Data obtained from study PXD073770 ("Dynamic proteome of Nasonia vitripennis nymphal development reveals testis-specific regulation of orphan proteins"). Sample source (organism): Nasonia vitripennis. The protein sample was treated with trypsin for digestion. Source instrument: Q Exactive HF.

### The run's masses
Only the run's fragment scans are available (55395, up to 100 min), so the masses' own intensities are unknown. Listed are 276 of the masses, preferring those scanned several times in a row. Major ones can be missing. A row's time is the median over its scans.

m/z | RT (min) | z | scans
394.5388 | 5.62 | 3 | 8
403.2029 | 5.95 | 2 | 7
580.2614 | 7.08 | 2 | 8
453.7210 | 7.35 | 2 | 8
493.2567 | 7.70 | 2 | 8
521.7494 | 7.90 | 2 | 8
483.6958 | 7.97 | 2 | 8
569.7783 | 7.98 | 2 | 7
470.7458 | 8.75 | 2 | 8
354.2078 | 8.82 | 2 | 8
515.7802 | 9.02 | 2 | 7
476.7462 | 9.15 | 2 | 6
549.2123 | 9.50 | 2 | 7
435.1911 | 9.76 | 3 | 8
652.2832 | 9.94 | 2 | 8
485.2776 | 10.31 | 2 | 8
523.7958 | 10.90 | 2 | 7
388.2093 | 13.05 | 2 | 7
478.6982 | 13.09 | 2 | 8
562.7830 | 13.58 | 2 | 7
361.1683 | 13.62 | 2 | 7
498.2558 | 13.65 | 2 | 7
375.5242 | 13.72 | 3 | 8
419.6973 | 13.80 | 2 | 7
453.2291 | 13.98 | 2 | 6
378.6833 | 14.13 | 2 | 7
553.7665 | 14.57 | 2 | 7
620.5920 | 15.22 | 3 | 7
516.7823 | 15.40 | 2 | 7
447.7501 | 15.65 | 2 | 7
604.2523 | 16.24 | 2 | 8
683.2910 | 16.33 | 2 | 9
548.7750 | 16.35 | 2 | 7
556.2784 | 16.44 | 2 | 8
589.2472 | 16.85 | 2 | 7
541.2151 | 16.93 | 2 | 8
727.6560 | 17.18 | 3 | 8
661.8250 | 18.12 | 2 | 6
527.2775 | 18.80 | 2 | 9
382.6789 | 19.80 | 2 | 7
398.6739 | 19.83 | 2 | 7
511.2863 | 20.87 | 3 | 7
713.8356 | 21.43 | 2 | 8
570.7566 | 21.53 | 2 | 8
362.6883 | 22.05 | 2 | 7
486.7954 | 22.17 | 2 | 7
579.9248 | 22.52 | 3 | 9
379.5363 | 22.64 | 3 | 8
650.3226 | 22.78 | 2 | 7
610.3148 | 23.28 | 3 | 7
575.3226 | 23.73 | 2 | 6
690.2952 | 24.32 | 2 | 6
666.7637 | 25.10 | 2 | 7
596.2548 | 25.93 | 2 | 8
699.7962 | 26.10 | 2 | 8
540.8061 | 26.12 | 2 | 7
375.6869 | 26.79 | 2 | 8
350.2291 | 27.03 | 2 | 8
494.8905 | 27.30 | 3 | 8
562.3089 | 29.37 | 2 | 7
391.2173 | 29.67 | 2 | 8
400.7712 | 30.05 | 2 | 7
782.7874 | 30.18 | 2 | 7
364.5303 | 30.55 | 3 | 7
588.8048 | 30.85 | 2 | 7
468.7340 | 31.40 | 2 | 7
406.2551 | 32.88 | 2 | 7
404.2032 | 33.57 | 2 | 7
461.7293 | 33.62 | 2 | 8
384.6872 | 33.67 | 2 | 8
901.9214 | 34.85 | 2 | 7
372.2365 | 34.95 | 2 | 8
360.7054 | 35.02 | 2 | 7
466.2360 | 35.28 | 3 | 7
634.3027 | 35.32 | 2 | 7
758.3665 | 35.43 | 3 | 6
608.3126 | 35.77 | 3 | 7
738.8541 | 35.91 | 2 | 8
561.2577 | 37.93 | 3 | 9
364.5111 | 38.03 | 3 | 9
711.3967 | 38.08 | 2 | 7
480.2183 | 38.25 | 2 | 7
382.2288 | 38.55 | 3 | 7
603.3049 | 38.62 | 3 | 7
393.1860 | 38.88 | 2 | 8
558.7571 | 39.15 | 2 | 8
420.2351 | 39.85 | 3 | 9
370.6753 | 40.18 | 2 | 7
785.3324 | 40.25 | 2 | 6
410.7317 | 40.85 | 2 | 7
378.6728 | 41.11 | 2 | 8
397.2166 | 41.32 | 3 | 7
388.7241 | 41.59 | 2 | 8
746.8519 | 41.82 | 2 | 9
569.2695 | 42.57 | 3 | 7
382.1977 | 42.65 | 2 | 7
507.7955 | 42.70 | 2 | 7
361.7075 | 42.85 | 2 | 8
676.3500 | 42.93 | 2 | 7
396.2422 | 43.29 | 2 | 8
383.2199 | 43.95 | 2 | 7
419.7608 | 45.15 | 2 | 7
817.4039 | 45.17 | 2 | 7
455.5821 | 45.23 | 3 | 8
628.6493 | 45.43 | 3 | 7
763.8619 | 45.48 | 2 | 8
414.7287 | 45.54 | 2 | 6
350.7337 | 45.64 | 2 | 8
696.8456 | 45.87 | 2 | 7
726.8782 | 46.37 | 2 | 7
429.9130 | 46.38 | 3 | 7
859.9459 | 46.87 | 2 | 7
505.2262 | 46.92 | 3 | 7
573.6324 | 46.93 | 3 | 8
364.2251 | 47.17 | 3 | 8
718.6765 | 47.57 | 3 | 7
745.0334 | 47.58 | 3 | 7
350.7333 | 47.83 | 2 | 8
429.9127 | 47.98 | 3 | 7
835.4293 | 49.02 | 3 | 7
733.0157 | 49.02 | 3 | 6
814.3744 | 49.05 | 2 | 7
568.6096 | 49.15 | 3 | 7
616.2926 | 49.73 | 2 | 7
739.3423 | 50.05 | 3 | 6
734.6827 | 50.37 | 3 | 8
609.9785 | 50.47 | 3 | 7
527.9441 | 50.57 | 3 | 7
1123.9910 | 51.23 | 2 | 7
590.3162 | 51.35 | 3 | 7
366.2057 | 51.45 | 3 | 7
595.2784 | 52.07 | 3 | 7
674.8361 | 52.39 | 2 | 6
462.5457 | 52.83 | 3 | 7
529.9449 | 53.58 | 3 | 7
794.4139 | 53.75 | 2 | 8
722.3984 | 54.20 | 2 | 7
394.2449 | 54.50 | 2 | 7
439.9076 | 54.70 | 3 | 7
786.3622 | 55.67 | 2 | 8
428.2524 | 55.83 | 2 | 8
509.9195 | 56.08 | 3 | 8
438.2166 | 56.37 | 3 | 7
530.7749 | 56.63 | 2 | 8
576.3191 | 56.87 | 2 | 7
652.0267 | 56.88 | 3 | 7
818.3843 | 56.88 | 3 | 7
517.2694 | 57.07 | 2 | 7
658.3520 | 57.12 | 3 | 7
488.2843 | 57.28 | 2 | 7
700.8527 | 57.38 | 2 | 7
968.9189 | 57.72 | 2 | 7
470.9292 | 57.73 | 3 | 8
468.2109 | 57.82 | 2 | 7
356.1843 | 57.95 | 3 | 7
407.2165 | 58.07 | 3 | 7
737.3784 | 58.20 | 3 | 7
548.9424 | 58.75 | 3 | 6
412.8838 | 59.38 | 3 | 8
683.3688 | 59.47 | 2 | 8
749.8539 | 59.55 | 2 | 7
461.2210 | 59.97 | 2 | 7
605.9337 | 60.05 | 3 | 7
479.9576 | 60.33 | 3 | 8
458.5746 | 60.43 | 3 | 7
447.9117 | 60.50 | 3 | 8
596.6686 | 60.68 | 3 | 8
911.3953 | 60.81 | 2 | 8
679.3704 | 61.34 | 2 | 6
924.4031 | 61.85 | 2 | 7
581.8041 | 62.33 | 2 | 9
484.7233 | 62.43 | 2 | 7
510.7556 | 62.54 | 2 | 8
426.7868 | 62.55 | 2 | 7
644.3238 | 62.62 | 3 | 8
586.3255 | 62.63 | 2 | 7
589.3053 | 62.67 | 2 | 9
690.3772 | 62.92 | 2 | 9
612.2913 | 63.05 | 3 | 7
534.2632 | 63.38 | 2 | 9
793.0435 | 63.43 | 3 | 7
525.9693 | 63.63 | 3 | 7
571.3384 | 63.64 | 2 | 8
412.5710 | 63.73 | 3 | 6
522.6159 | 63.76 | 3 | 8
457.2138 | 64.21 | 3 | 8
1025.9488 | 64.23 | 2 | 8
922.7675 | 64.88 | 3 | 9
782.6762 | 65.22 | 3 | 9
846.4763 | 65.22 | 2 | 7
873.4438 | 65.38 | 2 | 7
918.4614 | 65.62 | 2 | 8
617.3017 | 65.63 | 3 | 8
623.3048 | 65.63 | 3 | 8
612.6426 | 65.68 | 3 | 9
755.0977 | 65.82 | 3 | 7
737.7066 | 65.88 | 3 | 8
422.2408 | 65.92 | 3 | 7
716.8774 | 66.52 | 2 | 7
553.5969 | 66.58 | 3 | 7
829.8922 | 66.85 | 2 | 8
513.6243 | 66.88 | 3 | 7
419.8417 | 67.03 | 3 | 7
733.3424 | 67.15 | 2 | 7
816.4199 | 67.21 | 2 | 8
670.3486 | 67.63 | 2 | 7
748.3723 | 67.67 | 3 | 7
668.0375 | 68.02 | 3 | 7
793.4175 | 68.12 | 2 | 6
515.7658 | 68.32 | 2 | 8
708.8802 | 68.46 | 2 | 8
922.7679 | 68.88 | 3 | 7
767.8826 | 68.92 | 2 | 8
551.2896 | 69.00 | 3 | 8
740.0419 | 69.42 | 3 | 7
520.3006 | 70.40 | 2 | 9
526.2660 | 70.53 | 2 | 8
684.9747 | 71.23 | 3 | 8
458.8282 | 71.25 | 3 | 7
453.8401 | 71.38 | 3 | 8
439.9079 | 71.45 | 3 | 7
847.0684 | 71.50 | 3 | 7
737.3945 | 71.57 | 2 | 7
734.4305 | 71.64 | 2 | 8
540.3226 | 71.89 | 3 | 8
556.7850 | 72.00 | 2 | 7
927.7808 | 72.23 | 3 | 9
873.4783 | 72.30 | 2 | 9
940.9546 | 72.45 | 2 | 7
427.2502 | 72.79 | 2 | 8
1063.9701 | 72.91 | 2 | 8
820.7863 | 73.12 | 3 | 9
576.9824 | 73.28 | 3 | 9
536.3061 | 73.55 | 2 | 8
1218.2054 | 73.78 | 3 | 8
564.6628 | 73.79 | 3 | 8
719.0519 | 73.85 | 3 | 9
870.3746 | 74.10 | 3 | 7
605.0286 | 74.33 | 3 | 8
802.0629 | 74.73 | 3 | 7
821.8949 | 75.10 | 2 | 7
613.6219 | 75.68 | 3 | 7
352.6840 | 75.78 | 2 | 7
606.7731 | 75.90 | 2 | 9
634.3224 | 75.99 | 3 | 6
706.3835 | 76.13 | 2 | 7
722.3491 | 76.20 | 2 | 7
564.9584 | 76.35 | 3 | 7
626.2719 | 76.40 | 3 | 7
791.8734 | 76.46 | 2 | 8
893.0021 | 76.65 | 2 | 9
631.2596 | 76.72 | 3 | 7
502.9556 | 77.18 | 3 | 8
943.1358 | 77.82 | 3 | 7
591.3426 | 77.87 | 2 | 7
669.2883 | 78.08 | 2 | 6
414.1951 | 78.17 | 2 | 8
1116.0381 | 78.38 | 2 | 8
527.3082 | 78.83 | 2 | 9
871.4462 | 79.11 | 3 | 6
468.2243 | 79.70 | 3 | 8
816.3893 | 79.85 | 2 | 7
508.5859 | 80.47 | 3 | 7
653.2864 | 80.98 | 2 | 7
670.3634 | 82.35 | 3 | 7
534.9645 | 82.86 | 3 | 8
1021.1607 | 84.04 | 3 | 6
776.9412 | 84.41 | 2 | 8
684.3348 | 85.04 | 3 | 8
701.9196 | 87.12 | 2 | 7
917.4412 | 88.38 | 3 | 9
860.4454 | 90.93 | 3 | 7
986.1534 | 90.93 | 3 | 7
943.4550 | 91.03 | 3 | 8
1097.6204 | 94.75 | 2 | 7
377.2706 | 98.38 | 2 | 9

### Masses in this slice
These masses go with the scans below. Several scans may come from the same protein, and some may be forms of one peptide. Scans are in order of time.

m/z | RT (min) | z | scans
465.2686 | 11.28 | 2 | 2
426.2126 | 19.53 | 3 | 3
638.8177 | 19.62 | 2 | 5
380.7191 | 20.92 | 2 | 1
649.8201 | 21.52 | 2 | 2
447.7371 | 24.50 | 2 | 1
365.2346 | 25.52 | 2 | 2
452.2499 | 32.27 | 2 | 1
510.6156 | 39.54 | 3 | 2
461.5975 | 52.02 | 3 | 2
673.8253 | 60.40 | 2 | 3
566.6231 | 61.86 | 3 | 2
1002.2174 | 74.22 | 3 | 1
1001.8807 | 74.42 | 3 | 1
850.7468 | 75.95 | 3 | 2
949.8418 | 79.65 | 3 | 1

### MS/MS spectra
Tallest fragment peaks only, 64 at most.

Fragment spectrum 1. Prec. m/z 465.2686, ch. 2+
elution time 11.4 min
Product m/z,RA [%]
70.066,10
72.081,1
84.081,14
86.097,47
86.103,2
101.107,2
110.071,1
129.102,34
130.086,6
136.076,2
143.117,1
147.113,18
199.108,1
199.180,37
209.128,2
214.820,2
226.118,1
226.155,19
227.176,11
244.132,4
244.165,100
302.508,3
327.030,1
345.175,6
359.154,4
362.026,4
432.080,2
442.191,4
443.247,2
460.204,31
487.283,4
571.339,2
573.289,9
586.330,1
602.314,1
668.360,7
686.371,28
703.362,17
Suggested sequence: IITDKDPK
Confidence: very high
Protein: Uncharacterized protein (A0A7M7H5T0)
Matched peaks: imm(P) at 70.066 | imm(K-NH3) at 84.081 | imm(L/I) at 86.097 | imm(K) at 101.107 | y1-H2O at 129.102 | y1-NH3 at 130.086 | y1 at 147.113 | a2 at 199.180 | y2-H2O at 226.155 | b2 at 227.176 | y2 at 244.165 | internal TDK at 345.175 | internal DKD at 359.154 | b4 at 443.247 | internal TDKD at 460.204 | y4 at 487.283 | b5 at 571.339 | y5 at 602.314 | b6-H2O at 668.360 | b6 at 686.371 | y6 at 703.362

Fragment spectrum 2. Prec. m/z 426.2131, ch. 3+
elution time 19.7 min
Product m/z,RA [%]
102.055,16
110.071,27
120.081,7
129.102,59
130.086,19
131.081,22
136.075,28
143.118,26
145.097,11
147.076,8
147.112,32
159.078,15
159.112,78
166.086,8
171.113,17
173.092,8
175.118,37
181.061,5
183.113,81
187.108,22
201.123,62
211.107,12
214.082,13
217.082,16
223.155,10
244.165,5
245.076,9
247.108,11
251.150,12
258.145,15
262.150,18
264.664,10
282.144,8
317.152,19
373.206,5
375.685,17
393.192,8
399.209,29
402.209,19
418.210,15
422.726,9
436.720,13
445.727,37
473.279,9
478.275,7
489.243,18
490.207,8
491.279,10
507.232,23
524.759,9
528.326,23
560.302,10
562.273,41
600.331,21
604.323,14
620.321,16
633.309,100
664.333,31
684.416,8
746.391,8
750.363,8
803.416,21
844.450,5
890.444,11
Suggested sequence: EVASSGIAYHSR
Confidence: very high
Protein: Uncharacterized protein (A0A7M7H5T0)
Matched peaks: a1 at 102.055 | imm(H) at 110.071 | imm(Y) at 136.075 | y1 at 175.118 | a2 at 201.123 | b2-H2O at 211.107 | internal VAS at 258.145 | y2 at 262.150 | b3-H2O at 282.144 | y3 at 399.209 | y7++ at 402.209 | y8-H2O++ at 436.720 | y8++ at 445.727 | y9++ at 489.243 | y10++ at 524.759 | y4 at 562.273 | y5 at 633.309 | y6 at 746.391 | y7 at 803.416 | y8 at 890.444

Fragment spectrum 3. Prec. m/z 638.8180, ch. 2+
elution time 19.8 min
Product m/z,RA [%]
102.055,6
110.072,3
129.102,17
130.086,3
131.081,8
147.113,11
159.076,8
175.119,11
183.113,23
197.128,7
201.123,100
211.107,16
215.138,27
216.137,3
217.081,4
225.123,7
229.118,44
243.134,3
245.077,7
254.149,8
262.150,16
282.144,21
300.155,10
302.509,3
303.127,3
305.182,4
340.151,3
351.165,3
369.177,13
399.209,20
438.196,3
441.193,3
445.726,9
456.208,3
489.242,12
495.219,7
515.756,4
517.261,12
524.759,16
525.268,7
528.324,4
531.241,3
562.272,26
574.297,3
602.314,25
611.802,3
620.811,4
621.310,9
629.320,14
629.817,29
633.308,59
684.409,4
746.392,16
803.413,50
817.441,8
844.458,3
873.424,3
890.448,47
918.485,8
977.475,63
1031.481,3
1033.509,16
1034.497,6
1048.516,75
The same neutral mass as scan 2, in a different charge state and at about the same time. Shared peaks include that scan's y4, y5, y6, y7, y8, y8++, y9++ and y10++.
Suggested sequence: EVASSGIAYHSR
Confidence: very high
Protein: Uncharacterized protein (A0A7M7H5T0)
Matched peaks: a1 at 102.055 | imm(H) at 110.072 | internal AS-CO at 131.081 | internal AS at 159.076 | y1 at 175.119 | a2 at 201.123 | b2-H2O at 211.107 | b2 at 229.118 | y2 at 262.150 | b3-H2O at 282.144 | b3 at 300.155 | internal ASSG at 303.127 | b4-H2O at 369.177 | y3 at 399.209 | y8++ at 445.726 | b5-H2O at 456.208 | y9++ at 489.242 | y10-H2O++ at 515.756 | y10++ at 524.759 | b6 at 531.241 | y4 at 562.272 | y11++ at 574.297 | precursor-H2O++ at 629.817 | y5 at 633.308 | y6 at 746.392 | y7 at 803.413 | y8-NH3 at 873.424 | y8 at 890.448 | y9 at 977.475 | y10-NH3 at 1031.481 | y10 at 1048.516

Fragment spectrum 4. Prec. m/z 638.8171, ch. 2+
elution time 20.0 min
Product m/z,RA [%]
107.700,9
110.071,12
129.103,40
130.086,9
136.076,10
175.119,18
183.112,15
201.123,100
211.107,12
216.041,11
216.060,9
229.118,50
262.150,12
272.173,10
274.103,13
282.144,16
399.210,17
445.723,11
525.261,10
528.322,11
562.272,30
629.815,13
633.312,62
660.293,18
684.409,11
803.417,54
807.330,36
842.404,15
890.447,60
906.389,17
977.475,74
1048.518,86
Same precursor as scan 3 and at about the same time. Shared peaks include scan 3's y3, y4, y5, y7, y8, y8++, y9 and y10.
Suggested sequence: EVASSGIAYHSR
Confidence: very high
Protein: Uncharacterized protein (A0A7M7H5T0)
Matched peaks: imm(H) at 110.071 | imm(Y) at 136.076 | y1 at 175.119 | a2 at 201.123 | b2-H2O at 211.107 | b2 at 229.118 | y2 at 262.150 | b3-H2O at 282.144 | y3 at 399.210 | y8++ at 445.723 | y4 at 562.272 | precursor-H2O++ at 629.815 | y5 at 633.312 | y7 at 803.417 | y8 at 890.447 | y9 at 977.475 | y10 at 1048.518

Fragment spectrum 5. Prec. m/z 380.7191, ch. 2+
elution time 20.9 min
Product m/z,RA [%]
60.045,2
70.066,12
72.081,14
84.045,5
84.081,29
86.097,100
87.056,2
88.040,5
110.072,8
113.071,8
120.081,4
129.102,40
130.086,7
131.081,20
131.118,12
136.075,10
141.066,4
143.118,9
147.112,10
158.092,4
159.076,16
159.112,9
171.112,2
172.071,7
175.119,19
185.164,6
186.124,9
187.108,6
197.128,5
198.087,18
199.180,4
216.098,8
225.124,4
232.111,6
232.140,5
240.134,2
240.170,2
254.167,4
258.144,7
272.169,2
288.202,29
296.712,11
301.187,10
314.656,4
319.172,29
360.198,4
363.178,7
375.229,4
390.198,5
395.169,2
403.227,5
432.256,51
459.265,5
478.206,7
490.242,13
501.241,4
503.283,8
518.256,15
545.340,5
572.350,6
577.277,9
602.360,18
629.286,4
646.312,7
Suggested sequence: ASGLISGR
Confidence: very high
Protein: Uncharacterized protein (A0A7M7H5T0)
Matched peaks: imm(S) at 60.045 | imm(L/I) at 86.097 | a2 at 131.081 | b2-H2O at 141.066 | internal GL-CO at 143.118 | y1-NH3 at 158.092 | b2 at 159.076 | internal GL at 171.112 | y1 at 175.119 | b3-H2O at 198.087 | b3 at 216.098 | y2 at 232.140 | internal SGL-H2O at 240.134 | internal SGL at 258.144 | y3 at 319.172 | y4 at 432.256 | y5 at 545.340 | y6 at 602.360

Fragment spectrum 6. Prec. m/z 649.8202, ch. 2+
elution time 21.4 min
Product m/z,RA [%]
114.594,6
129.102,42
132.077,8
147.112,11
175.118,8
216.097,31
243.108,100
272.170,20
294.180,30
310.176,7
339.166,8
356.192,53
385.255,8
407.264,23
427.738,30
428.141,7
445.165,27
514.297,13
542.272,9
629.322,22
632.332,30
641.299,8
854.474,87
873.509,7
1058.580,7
Suggested sequence: TNNDPKDELPR
Confidence: very high
Protein: Uncharacterized protein (A0A7M7H5T0)
Matched peaks: y1 at 175.118 | b2 at 216.097 | y2 at 272.170 | y3 at 385.255 | y7++ at 427.738 | b4-NH3 at 428.141 | b4 at 445.165 | y4 at 514.297 | y9++ at 542.272 | y5 at 629.322 | precursor-NH3++ at 641.299 | y7 at 854.474

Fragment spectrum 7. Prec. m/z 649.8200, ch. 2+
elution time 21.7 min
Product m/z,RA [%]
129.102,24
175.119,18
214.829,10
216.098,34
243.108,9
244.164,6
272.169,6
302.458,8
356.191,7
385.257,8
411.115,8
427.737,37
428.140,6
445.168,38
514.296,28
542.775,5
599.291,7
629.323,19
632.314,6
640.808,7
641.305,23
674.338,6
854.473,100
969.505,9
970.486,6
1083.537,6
Same precursor as scan 6 and at about the same time. The peaks in common include scan 6's b4, y1, y2, y3, y4, y5, y7 and y7++.
Suggested sequence: TNNDPKDELPR
Confidence: very high
Protein: Uncharacterized protein (A0A7M7H5T0)
Matched peaks: y1 at 175.119 | b2 at 216.098 | y2 at 272.169 | y3 at 385.257 | y7++ at 427.737 | b4-NH3 at 428.140 | b4 at 445.168 | y4 at 514.296 | y10++ at 599.291 | y5 at 629.323 | precursor-H2O++ at 640.808 | precursor-NH3++ at 641.305 | y7 at 854.473 | y8 at 969.505 | y9 at 1083.537

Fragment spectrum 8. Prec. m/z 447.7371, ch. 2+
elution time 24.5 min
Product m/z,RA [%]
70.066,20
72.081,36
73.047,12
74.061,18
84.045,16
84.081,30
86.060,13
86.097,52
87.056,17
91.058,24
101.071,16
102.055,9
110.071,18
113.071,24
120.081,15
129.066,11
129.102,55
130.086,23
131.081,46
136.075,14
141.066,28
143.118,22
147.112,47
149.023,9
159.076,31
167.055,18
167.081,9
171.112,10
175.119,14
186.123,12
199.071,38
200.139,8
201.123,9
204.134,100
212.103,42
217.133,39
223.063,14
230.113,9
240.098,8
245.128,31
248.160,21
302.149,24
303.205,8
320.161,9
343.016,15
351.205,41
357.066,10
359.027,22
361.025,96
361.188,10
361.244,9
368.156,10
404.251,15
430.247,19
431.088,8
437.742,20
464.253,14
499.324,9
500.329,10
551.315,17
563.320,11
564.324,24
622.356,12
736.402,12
Suggested sequence: GTNAFTGVK
Confidence: very high
Protein: Uncharacterized protein (A0A7M7H5T0)
Matched peaks: imm(V) at 72.081 | imm(T) at 74.061 | imm(K-NH3) at 84.081 | imm(N) at 87.056 | imm(F) at 120.081 | y1-H2O at 129.102 | y1-NH3 at 130.086 | a2 at 131.081 | b2-H2O at 141.066 | y1 at 147.112 | b2 at 159.076 | a3 at 245.128 | internal AFT-H2O at 302.149 | y3 at 303.205 | internal AFT at 320.161 | y4 at 404.251 | y5 at 551.315 | y6 at 622.356 | y7 at 736.402

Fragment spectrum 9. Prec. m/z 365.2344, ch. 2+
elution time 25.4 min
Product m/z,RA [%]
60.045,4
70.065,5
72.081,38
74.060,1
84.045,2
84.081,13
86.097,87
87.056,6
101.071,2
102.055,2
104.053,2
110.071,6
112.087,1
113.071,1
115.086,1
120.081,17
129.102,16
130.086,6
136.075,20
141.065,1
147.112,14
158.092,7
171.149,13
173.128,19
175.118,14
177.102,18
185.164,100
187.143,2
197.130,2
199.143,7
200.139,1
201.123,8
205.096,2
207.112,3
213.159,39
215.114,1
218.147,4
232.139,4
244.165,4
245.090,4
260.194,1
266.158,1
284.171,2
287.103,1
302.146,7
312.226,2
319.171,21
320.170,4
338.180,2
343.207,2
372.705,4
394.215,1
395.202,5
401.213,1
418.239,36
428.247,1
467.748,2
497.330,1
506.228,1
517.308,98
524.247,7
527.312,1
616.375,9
Suggested sequence: LVVVSGR
Confidence: very high
Protein: Uncharacterized protein (A0A7M7H5T0)
Matched peaks: imm(S) at 60.045 | imm(V) at 72.081 | imm(L/I) at 86.097 | imm(R-NH3) at 112.087 | y1-NH3 at 158.092 | internal VV-CO at 171.149 | y1 at 175.118 | a2 at 185.164 | internal VV at 199.143 | b2 at 213.159 | y2-NH3 at 215.114 | y2 at 232.139 | y3-NH3 at 302.146 | b3 at 312.226 | y3 at 319.171 | y4-NH3 at 401.213 | y4 at 418.239 | y5 at 517.308 | y6 at 616.375

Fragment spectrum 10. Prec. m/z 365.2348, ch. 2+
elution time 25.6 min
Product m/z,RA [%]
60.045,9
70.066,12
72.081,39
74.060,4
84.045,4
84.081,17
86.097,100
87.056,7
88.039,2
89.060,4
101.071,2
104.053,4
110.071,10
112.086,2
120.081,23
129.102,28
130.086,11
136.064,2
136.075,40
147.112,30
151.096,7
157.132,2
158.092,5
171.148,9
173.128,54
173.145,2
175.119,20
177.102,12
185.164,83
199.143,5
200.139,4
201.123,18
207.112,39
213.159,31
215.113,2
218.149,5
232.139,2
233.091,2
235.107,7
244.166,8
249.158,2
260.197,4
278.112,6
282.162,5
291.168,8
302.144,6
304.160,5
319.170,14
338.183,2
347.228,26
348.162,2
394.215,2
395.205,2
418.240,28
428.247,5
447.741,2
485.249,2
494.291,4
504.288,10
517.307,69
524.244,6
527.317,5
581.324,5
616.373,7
Same precursor as scan 9 and at about the same time. The peaks in common include that scan's b2, y1, y2, y3, y4, y5 and y6.
Suggested sequence: LVVVSGR
Confidence: very high
Protein: Uncharacterized protein (A0A7M7H5T0)
Matched peaks: imm(S) at 60.045 | imm(V) at 72.081 | imm(L/I) at 86.097 | imm(R-NH3) at 112.086 | y1-NH3 at 158.092 | internal VV-CO at 171.148 | y1 at 175.119 | a2 at 185.164 | internal VV at 199.143 | b2 at 213.159 | y2-NH3 at 215.113 | y2 at 232.139 | y3-NH3 at 302.144 | y3 at 319.170 | y4 at 418.240 | y5 at 517.307 | y6 at 616.373

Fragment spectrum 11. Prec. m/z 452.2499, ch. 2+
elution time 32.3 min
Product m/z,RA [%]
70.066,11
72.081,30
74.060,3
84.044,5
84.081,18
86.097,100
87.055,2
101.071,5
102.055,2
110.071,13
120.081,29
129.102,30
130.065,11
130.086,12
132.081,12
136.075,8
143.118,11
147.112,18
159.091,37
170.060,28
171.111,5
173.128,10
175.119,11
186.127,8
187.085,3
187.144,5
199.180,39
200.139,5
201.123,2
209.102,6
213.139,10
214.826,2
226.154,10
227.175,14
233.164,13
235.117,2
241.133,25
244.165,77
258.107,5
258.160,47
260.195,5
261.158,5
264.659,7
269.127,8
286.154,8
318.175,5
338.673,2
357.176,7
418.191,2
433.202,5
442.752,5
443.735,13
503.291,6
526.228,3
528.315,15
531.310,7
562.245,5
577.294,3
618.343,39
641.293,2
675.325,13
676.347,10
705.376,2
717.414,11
Suggested sequence: WVSTSVPK
Confidence: very high
Protein: Uncharacterized protein (A0A7M7H5T0)
Matched peaks: imm(P) at 70.066 | imm(V) at 72.081 | imm(T) at 74.060 | imm(K-NH3) at 84.081 | y1-H2O at 129.102 | y1-NH3 at 130.086 | y1 at 147.112 | imm(W) at 159.091 | y2-H2O at 226.154 | y2 at 244.165 | a2 at 258.160 | b2 at 286.154 | precursor-NH3++ at 443.735 | y5 at 531.310 | y6 at 618.343 | y7 at 717.414
Probable co-eluting peptide: LLIEDGNK [z=2] - b2 at 227.175 | y3 at 318.175 | y4 at 433.202 | y5 at 562.245 | y6 at 675.325

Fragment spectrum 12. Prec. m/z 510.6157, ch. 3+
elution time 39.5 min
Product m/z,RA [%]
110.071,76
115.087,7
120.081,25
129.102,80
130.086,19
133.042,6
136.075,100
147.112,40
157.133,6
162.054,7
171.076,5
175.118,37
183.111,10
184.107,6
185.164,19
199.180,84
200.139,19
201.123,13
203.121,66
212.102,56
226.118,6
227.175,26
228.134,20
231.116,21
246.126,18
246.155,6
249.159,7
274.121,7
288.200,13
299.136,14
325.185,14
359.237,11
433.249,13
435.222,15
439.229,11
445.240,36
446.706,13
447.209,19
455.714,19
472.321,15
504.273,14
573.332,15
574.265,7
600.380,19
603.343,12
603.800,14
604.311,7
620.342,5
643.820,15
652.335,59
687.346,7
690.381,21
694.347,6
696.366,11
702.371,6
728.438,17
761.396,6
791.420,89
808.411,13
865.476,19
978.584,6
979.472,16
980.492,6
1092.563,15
Suggested sequence: ILPNLNYEKPNSK
Confidence: very high
Protein: Uncharacterized protein (A0A7M7H5T0)
Matched peaks: y1-H2O at 129.102 | y1-NH3 at 130.086 | imm(Y) at 136.075 | y1 at 147.112 | a2 at 199.180 | b2 at 227.175 | internal LPN at 325.185 | y11+++ at 435.222 | internal PNLN at 439.229 | y4 at 445.240 | y5 at 573.332 | y10++ at 603.800 | y11-NH3++ at 643.820 | y11++ at 652.335 | y6 at 702.371 | y8 at 979.472 | y9 at 1092.563

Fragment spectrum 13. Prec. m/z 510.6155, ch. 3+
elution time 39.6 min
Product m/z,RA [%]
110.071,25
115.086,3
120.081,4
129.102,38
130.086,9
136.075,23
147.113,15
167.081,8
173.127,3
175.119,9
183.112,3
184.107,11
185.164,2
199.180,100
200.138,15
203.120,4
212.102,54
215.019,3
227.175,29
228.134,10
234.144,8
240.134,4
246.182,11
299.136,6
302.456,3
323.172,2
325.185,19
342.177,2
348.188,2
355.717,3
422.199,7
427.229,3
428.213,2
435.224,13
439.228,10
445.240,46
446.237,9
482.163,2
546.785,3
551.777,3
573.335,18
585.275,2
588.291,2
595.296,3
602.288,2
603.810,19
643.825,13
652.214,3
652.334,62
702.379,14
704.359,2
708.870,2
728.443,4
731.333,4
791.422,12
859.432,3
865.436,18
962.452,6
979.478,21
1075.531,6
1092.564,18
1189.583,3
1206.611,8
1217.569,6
Same precursor as scan 12 and at about the same time. The peaks in common include scan 12's y4, y5, y6, y8, y9, y10++, y11++ and y11+++.
Suggested sequence: ILPNLNYEKPNSK
Confidence: very high
Protein: Uncharacterized protein (A0A7M7H5T0)
Matched peaks: y1-H2O at 129.102 | y1-NH3 at 130.086 | imm(Y) at 136.075 | y1 at 147.113 | internal PN-CO at 184.107 | a2 at 199.180 | internal NL-CO at 200.138 | internal PN at 212.102 | b2 at 227.175 | internal NL at 228.134 | y2 at 234.144 | internal PNS at 299.136 | internal LPN at 325.185 | internal NLN at 342.177 | y3 at 348.188 | y4-H2O at 427.229 | y4-NH3 at 428.213 | y11+++ at 435.224 | internal PNLN at 439.228 | y4 at 445.240 | y9++ at 546.785 | y5 at 573.335 | y10-NH3++ at 595.296 | internal PNLNY at 602.288 | y10++ at 603.810 | y11-NH3++ at 643.825 | y11++ at 652.334 | y6 at 702.379 | y12++ at 708.870 | internal PNLNYE at 731.333 | y7 at 865.436 | y8-NH3 at 962.452 | y8 at 979.478 | y9-NH3 at 1075.531 | y9 at 1092.564 | y10-NH3 at 1189.583 | y10 at 1206.611

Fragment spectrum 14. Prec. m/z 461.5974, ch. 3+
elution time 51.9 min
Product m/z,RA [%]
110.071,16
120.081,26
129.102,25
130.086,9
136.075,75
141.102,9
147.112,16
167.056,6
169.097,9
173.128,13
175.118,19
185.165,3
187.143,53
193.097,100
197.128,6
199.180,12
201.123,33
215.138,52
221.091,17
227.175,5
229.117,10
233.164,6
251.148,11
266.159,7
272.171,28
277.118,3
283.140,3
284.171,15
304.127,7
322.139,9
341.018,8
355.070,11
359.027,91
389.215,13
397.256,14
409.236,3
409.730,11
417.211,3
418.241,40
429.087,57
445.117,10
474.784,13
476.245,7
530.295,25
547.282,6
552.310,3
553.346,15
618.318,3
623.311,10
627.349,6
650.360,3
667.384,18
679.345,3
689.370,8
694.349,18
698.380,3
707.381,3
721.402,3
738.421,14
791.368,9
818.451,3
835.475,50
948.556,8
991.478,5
Suggested sequence: GYTILPANGVLHK
Confidence: very high
Protein: Uncharacterized protein (A0A7M7H5T0)
Matched peaks: imm(H) at 110.071 | y1-H2O at 129.102 | y1-NH3 at 130.086 | imm(Y) at 136.075 | internal PA-CO at 141.102 | y1 at 147.112 | internal PA at 169.097 | internal TI-CO at 187.143 | a2 at 193.097 | internal TI-H2O at 197.128 | internal IL-CO at 199.180 | internal TI at 215.138 | b2 at 221.091 | internal IL at 227.175 | internal LH at 251.148 | y2-H2O at 266.159 | internal PAN at 283.140 | y2 at 284.171 | b3-H2O at 304.127 | b3 at 322.139 | y3 at 397.256 | y8-NH3++ at 409.730 | b4-H2O at 417.211 | y8++ at 418.241 | y9++ at 474.784 | b5-H2O at 530.295 | internal PANGVL at 552.310 | y5 at 553.346 | b6-H2O at 627.349 | y6-NH3 at 650.360 | y6 at 667.384 | b7-H2O at 698.380 | y7-NH3 at 721.402 | y7 at 738.421 | y8-NH3 at 818.451 | y8 at 835.475 | y9 at 948.556

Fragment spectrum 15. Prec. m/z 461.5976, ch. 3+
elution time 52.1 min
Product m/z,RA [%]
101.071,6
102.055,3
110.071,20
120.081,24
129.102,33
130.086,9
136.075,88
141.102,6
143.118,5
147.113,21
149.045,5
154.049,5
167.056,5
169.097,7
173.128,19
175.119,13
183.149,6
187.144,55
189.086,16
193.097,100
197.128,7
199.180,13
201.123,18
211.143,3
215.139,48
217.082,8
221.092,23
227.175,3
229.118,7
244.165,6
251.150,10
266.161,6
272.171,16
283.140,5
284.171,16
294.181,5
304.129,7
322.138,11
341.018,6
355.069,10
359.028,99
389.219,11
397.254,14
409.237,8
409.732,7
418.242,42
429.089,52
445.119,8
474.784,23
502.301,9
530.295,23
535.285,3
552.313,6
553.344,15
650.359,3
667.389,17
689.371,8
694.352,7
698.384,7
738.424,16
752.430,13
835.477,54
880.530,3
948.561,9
Same precursor as scan 14 and at about the same time. The peaks in common include that scan's y3, y5, y6, y7, y8, y8++, y9 and y9++.
Suggested sequence: GYTILPANGVLHK
Confidence: very high
Protein: Uncharacterized protein (A0A7M7H5T0)
Matched peaks: imm(H) at 110.071 | y1-H2O at 129.102 | y1-NH3 at 130.086 | imm(Y) at 136.075 | internal PA-CO at 141.102 | y1 at 147.113 | internal PA at 169.097 | internal LP-CO at 183.149 | internal TI-CO at 187.144 | a2 at 193.097 | internal TI-H2O at 197.128 | internal IL-CO at 199.180 | internal LP at 211.143 | internal TI at 215.139 | b2 at 221.092 | internal IL at 227.175 | internal LH at 251.150 | y2-H2O at 266.161 | internal PAN at 283.140 | y2 at 284.171 | b3-H2O at 304.129 | b3 at 322.138 | y3 at 397.254 | y8-NH3++ at 409.732 | y8++ at 418.242 | y9++ at 474.784 | b5-H2O at 530.295 | internal PANGVL at 552.313 | y5 at 553.344 | y6-NH3 at 650.359 | y6 at 667.389 | b7-H2O at 698.384 | y7 at 738.424 | y8 at 835.477 | y9 at 948.561

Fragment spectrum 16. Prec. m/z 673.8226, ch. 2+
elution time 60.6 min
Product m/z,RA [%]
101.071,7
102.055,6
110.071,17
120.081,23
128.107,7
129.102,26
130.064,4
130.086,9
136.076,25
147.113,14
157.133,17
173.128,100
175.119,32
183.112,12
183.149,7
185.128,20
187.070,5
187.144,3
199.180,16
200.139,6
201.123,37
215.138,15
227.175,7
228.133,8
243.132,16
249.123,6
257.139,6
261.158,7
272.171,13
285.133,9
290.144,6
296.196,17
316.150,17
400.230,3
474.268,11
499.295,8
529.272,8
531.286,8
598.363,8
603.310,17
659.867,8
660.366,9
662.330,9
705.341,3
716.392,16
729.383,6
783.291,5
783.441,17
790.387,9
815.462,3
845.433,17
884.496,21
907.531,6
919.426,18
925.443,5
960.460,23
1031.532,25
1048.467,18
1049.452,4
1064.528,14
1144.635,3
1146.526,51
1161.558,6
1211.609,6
Suggested sequence: SIDADELEAIDR
Confidence: very high
Protein: Uncharacterized protein (A0A7M7H5T0)
Matched peaks: imm(E) at 102.055 | a2 at 173.128 | y1 at 175.119 | b2-H2O at 183.112 | b2 at 201.123 | y2 at 290.144 | b3 at 316.150 | y4 at 474.268 | y5 at 603.310 | y6 at 716.392 | y7 at 845.433 | y8 at 960.460 | y10 at 1146.526
Probable co-eluting peptide: LALEEQMDQLR [z=2] - b2 at 185.128 | y4 at 531.286 | y5 at 662.330 | y6 at 790.387 | y7 at 919.426 | y8 at 1048.467 | y9 at 1161.558

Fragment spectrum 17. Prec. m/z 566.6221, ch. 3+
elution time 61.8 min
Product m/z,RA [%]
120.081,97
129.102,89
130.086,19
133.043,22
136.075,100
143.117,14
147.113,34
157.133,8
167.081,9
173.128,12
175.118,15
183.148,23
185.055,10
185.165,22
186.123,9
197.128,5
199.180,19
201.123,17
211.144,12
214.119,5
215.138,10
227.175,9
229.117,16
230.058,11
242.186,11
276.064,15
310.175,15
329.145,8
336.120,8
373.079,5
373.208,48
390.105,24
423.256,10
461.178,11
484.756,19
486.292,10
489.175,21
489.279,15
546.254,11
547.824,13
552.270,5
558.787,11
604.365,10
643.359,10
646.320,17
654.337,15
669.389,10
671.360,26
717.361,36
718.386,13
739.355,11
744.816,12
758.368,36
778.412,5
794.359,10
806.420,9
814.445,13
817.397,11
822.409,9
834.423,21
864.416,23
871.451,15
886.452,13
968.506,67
Suggested sequence: C(cam)DNVLKPLGYDIYK
Confidence: very high
Protein: Uncharacterized protein (A0A7M7H5T0)
Matched peaks: y1-H2O at 129.102 | y1-NH3 at 130.086 | a1 at 133.043 | imm(Y) at 136.075 | y1 at 147.113 | b2 at 276.064 | y2 at 310.175 | internal DNV at 329.145 | internal GYD at 336.120 | b3-NH3 at 373.079 | b3 at 390.105 | y3 at 423.256 | a4 at 461.178 | y8++ at 484.756 | b4 at 489.175 | internal PLGYD at 546.254 | y6 at 758.368 | y7 at 871.451 | y8 at 968.506

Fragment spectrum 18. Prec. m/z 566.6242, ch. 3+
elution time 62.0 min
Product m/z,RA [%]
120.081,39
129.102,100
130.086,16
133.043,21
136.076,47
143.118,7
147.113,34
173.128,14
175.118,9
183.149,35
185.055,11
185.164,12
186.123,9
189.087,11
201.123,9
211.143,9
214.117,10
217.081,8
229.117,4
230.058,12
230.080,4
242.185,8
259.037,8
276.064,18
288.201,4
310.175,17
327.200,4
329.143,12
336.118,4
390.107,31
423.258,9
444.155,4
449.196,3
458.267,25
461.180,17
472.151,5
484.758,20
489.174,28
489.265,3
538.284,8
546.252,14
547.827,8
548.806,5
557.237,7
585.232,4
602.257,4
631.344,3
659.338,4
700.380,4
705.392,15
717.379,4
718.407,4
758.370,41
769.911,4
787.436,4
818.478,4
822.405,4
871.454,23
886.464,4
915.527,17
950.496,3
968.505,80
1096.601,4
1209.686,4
The same precursor as scan 17 and at about the same time. Shared peaks include that scan's b4, y1, y2, y3, y6, y7, y8 and y8++.
Suggested sequence: C(cam)DNVLKPLGYDIYK
Confidence: very high
Protein: Uncharacterized protein (A0A7M7H5T0)
Matched peaks: y1-H2O at 129.102 | y1-NH3 at 130.086 | a1 at 133.043 | imm(Y) at 136.076 | y1 at 147.113 | internal PL-CO at 183.149 | internal NV-CO at 186.123 | internal DI-CO at 201.123 | internal PL at 211.143 | internal NV at 214.117 | internal DI at 229.117 | internal LK at 242.185 | b2 at 276.064 | y2 at 310.175 | internal NVL at 327.200 | internal DNV at 329.143 | internal GYD at 336.118 | b3 at 390.107 | y3 at 423.258 | a4 at 461.180 | b4-NH3 at 472.151 | y8++ at 484.758 | b4 at 489.174 | y4 at 538.284 | internal PLGYD at 546.252 | y9++ at 548.806 | b5-NH3 at 585.232 | b5 at 602.257 | internal PLGYDI at 659.338 | y6 at 758.370 | y7 at 871.454 | y8-H2O at 950.496 | y8 at 968.505 | y9 at 1096.601 | y10 at 1209.686

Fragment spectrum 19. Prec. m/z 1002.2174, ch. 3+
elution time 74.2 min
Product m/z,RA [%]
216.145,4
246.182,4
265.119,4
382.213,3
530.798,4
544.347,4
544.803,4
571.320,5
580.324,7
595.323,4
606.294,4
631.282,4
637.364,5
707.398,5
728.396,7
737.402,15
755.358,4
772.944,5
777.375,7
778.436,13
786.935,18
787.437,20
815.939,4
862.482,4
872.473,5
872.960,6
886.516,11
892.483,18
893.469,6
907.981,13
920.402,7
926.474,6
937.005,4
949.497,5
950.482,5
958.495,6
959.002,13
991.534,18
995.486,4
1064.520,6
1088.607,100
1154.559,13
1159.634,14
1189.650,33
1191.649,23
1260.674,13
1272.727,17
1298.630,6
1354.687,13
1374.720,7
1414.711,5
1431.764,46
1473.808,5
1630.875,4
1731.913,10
Suggested sequence: RKEPLYVSSVISNVGNATPVNAYNAIVK as its M+1 isotope
Confidence: very high
Protein: Uncharacterized protein (A0A7M7H5T0)
Matched peaks: y2 at 246.182 | b9++ at 530.798 | y5 at 544.347 | y10++ at 544.803 | b10-H2O++ at 571.320 | b10++ at 580.324 | y11++ at 595.323 | y6 at 707.398 | b13-H2O++ at 728.396 | b13++ at 737.402 | y7 at 778.436 | b14++ at 786.935 | b6 at 787.437 | b16++ at 872.473 | b7 at 886.516 | y8 at 892.483 | b17++ at 907.981 | b18-H2O++ at 949.497 | b18++ at 958.495 | b18++ isotope at 959.002 | y9 at 991.534 | y10 at 1088.607 | b10 at 1159.634 | y11 at 1189.650 | y12 at 1260.674 | b11 at 1272.727 | y13 at 1374.720 | y14-NH3 at 1414.711 | y14 at 1431.764 | b13 at 1473.808 | y17 at 1731.913

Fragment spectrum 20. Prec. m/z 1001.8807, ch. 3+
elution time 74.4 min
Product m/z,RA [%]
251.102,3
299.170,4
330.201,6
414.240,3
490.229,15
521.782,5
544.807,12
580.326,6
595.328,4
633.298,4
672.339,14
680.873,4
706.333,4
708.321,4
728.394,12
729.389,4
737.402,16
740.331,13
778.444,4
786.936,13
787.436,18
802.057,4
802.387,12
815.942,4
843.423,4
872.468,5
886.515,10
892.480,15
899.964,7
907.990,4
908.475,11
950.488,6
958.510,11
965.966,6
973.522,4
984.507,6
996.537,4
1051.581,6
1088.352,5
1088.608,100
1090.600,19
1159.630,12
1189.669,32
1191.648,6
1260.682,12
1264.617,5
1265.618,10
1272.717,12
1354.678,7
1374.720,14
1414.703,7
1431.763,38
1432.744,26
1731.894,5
Suggested sequence: RKEPLYVSSVISNVGNATPVNAYNAIVK
Confidence: high
Protein: Uncharacterized protein (A0A7M7H5T0)
Matched peaks: internal NAI at 299.170 | b3 at 414.240 | b9-H2O++ at 521.782 | y10++ at 544.807 | b10++ at 580.326 | y11++ at 595.328 | b13-H2O++ at 728.394 | b13++ at 737.402 | y7 at 778.444 | b14++ at 786.936 | b6 at 787.436 | b16++ at 872.468 | b7 at 886.515 | y8 at 892.480 | b17++ at 907.990 | b18++ at 958.510 | b8 at 973.522 | y10 at 1088.608 | b10 at 1159.630 | y11 at 1189.669 | y12 at 1260.682 | b11 at 1272.717 | y13 at 1374.720 | y14-NH3 at 1414.703 | y14 at 1431.763 | y17 at 1731.894

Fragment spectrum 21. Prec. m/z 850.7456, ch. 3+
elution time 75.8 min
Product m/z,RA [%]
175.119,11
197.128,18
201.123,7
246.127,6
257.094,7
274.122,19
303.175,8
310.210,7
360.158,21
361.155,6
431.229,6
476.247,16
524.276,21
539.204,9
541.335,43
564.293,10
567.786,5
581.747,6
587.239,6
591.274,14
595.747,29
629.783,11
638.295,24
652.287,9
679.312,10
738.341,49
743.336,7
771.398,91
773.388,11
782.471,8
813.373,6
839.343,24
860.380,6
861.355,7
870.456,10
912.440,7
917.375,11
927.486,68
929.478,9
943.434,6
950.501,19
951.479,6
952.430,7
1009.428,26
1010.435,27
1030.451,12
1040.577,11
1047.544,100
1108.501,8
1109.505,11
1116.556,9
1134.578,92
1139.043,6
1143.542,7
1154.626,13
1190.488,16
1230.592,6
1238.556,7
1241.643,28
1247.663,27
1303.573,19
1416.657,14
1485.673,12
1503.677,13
Suggested sequence: LC(cam)SAEYHTNNLLSPVLFDETAR
Confidence: very high
Protein: Uncharacterized protein (A0A7M7H5T0)
Matched peaks: y1 at 175.119 | internal PV at 197.128 | internal LS at 201.123 | a2 at 246.127 | b2 at 274.122 | internal PVL at 310.210 | b3 at 361.155 | y4 at 476.247 | y9++ at 524.276 | y10++ at 567.786 | b10-NH3++ at 587.239 | y5 at 591.274 | b10++ at 595.747 | b11++ at 652.287 | y6 at 738.341 | b13-H2O++ at 743.336 | b7 at 861.355 | y8 at 950.501 | y9 at 1047.544 | y10 at 1134.578 | b10 at 1190.488 | y11 at 1247.663 | b11 at 1303.573 | b12 at 1416.657 | b13-H2O at 1485.673 | b13 at 1503.677
Probable co-eluting peptide: EGFEGQM(ox)TADNIEVGIC(cam)DANGFR [z=3] - y5 at 564.293 | y6 at 679.312 | y7 at 839.343 | y8 at 952.430

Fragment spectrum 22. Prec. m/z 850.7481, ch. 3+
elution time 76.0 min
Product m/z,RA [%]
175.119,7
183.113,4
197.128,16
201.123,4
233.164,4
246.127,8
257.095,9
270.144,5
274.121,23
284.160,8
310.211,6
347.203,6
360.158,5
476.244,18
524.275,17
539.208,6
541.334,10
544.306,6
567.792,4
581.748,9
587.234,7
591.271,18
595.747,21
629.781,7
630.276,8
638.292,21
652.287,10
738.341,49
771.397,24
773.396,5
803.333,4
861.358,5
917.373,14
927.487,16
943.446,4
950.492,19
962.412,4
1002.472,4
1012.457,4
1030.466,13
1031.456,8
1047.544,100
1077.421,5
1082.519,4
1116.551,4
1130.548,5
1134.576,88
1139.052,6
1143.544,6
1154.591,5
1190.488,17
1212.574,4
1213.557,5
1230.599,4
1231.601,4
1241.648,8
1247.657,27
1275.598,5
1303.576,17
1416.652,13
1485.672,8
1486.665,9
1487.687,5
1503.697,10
Same precursor as scan 21 and at about the same time. The peaks in common include scan 21's y5, y6, y8, y9, y9++, y10, y10++ and y11.
Suggested sequence: LC(cam)SAEYHTNNLLSPVLFDETAR
Confidence: very high
Protein: Uncharacterized protein (A0A7M7H5T0)
Matched peaks: y1 at 175.119 | internal LS-H2O at 183.113 | internal PV at 197.128 | internal LS at 201.123 | a2 at 246.127 | b2 at 274.121 | internal SPV at 284.160 | internal PVL at 310.211 | y3 at 347.203 | y4 at 476.244 | y9++ at 524.275 | y10++ at 567.792 | b10-NH3++ at 587.234 | y5 at 591.271 | b10++ at 595.747 | b11++ at 652.287 | y6 at 738.341 | b7 at 861.358 | y8 at 950.492 | b8 at 962.412 | y9 at 1047.544 | y20-NH3++ at 1130.548 | y10 at 1134.576 | y20++ at 1139.052 | b10 at 1190.488 | y11 at 1247.657 | b11 at 1303.576 | b12 at 1416.652 | b13-H2O at 1485.672 | b13-NH3 at 1486.665 | b13 at 1503.697

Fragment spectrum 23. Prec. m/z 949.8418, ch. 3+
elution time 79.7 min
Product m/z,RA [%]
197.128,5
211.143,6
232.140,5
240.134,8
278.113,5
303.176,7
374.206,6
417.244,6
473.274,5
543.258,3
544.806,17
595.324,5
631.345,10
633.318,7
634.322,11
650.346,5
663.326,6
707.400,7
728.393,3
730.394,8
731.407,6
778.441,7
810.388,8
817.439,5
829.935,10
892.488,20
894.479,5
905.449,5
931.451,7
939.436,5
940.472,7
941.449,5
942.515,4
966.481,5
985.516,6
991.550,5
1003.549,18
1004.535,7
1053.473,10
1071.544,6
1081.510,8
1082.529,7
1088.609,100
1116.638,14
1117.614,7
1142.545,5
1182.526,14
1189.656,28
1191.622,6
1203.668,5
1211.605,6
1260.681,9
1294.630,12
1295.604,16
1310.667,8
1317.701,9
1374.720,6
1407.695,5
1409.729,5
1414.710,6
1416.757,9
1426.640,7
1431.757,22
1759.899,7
Compared with scan 20, the neutral mass is about 156.12 Da lighter. Recurring here: scan 20's y8, y10, y10++, y11, y11++, y12, y13 and y14. Shifted by that mass, divided by the ion's charge: scan 20's b17++ to 829.935 (b16++ here).
Suggested sequence: KEPLYVSSVISNVGNATPVNAYNAIVK
Confidence: high
Protein: Uncharacterized protein (A0A7M7H5T0)
Matched peaks: internal PV at 197.128 | internal PL at 211.143 | b2-H2O at 240.134 | internal YN at 278.113 | internal PLY at 374.206 | internal PLYV at 473.274 | y10++ at 544.806 | y11++ at 595.324 | b5 at 631.345 | b12-H2O++ at 650.346 | y6 at 707.400 | b14-H2O++ at 728.393 | y7 at 778.441 | b7 at 817.439 | b16++ at 829.935 | y8 at 892.488 | b9-H2O at 985.516 | y9 at 991.550 | b9 at 1003.549 | y10 at 1088.609 | b10 at 1116.638 | y11 at 1189.656 | b11 at 1203.668 | y12 at 1260.681 | b12 at 1317.701 | y13 at 1374.720 | y14-NH3 at 1414.710 | b13 at 1416.757 | y14 at 1431.757 | b17 at 1759.899

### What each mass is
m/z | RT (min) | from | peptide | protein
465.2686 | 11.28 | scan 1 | IITDKDPK | Uncharacterized protein (A0A7M7H5T0)
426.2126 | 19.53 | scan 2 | EVASSGIAYHSR | Uncharacterized protein (A0A7M7H5T0)
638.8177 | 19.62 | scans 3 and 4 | EVASSGIAYHSR | Uncharacterized protein (A0A7M7H5T0)
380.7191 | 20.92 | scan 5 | ASGLISGR | Uncharacterized protein (A0A7M7H5T0)
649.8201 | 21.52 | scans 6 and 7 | TNNDPKDELPR | Uncharacterized protein (A0A7M7H5T0)
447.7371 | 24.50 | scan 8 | GTNAFTGVK | Uncharacterized protein (A0A7M7H5T0)
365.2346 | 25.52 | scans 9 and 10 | LVVVSGR | Uncharacterized protein (A0A7M7H5T0)
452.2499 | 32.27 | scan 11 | WVSTSVPK | Uncharacterized protein (A0A7M7H5T0)
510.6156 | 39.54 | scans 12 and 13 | ILPNLNYEKPNSK | Uncharacterized protein (A0A7M7H5T0)
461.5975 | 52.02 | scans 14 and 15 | GYTILPANGVLHK | Uncharacterized protein (A0A7M7H5T0)
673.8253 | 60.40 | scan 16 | SIDADELEAIDR | Uncharacterized protein (A0A7M7H5T0)
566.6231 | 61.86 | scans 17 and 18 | C(cam)DNVLKPLGYDIYK | Uncharacterized protein (A0A7M7H5T0)
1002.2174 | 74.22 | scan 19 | RKEPLYVSSVISNVGNATPVNAYNAIVK as its M+1 isotope | Uncharacterized protein (A0A7M7H5T0)
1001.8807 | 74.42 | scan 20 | RKEPLYVSSVISNVGNATPVNAYNAIVK | Uncharacterized protein (A0A7M7H5T0)
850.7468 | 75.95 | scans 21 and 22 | LC(cam)SAEYHTNNLLSPVLFDETAR | Uncharacterized protein (A0A7M7H5T0)
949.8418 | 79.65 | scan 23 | KEPLYVSSVISNVGNATPVNAYNAIVK | Uncharacterized protein (A0A7M7H5T0)

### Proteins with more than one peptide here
- Scans 1, 2, 3, 4, 5, 6, 7, 8, 9, 10, 11, 12, 13, 14, 15, 16, 17, 18, 19, 20, 21, 22 and 23: 14 peptides of Uncharacterized protein (A0A7M7H5T0). These scans cover residues 306-317, 322-349, 359-379, 418-435, 475-487, 493-501, 535-556, 686-697, 724-731 and 741-762 of its 2005 residues.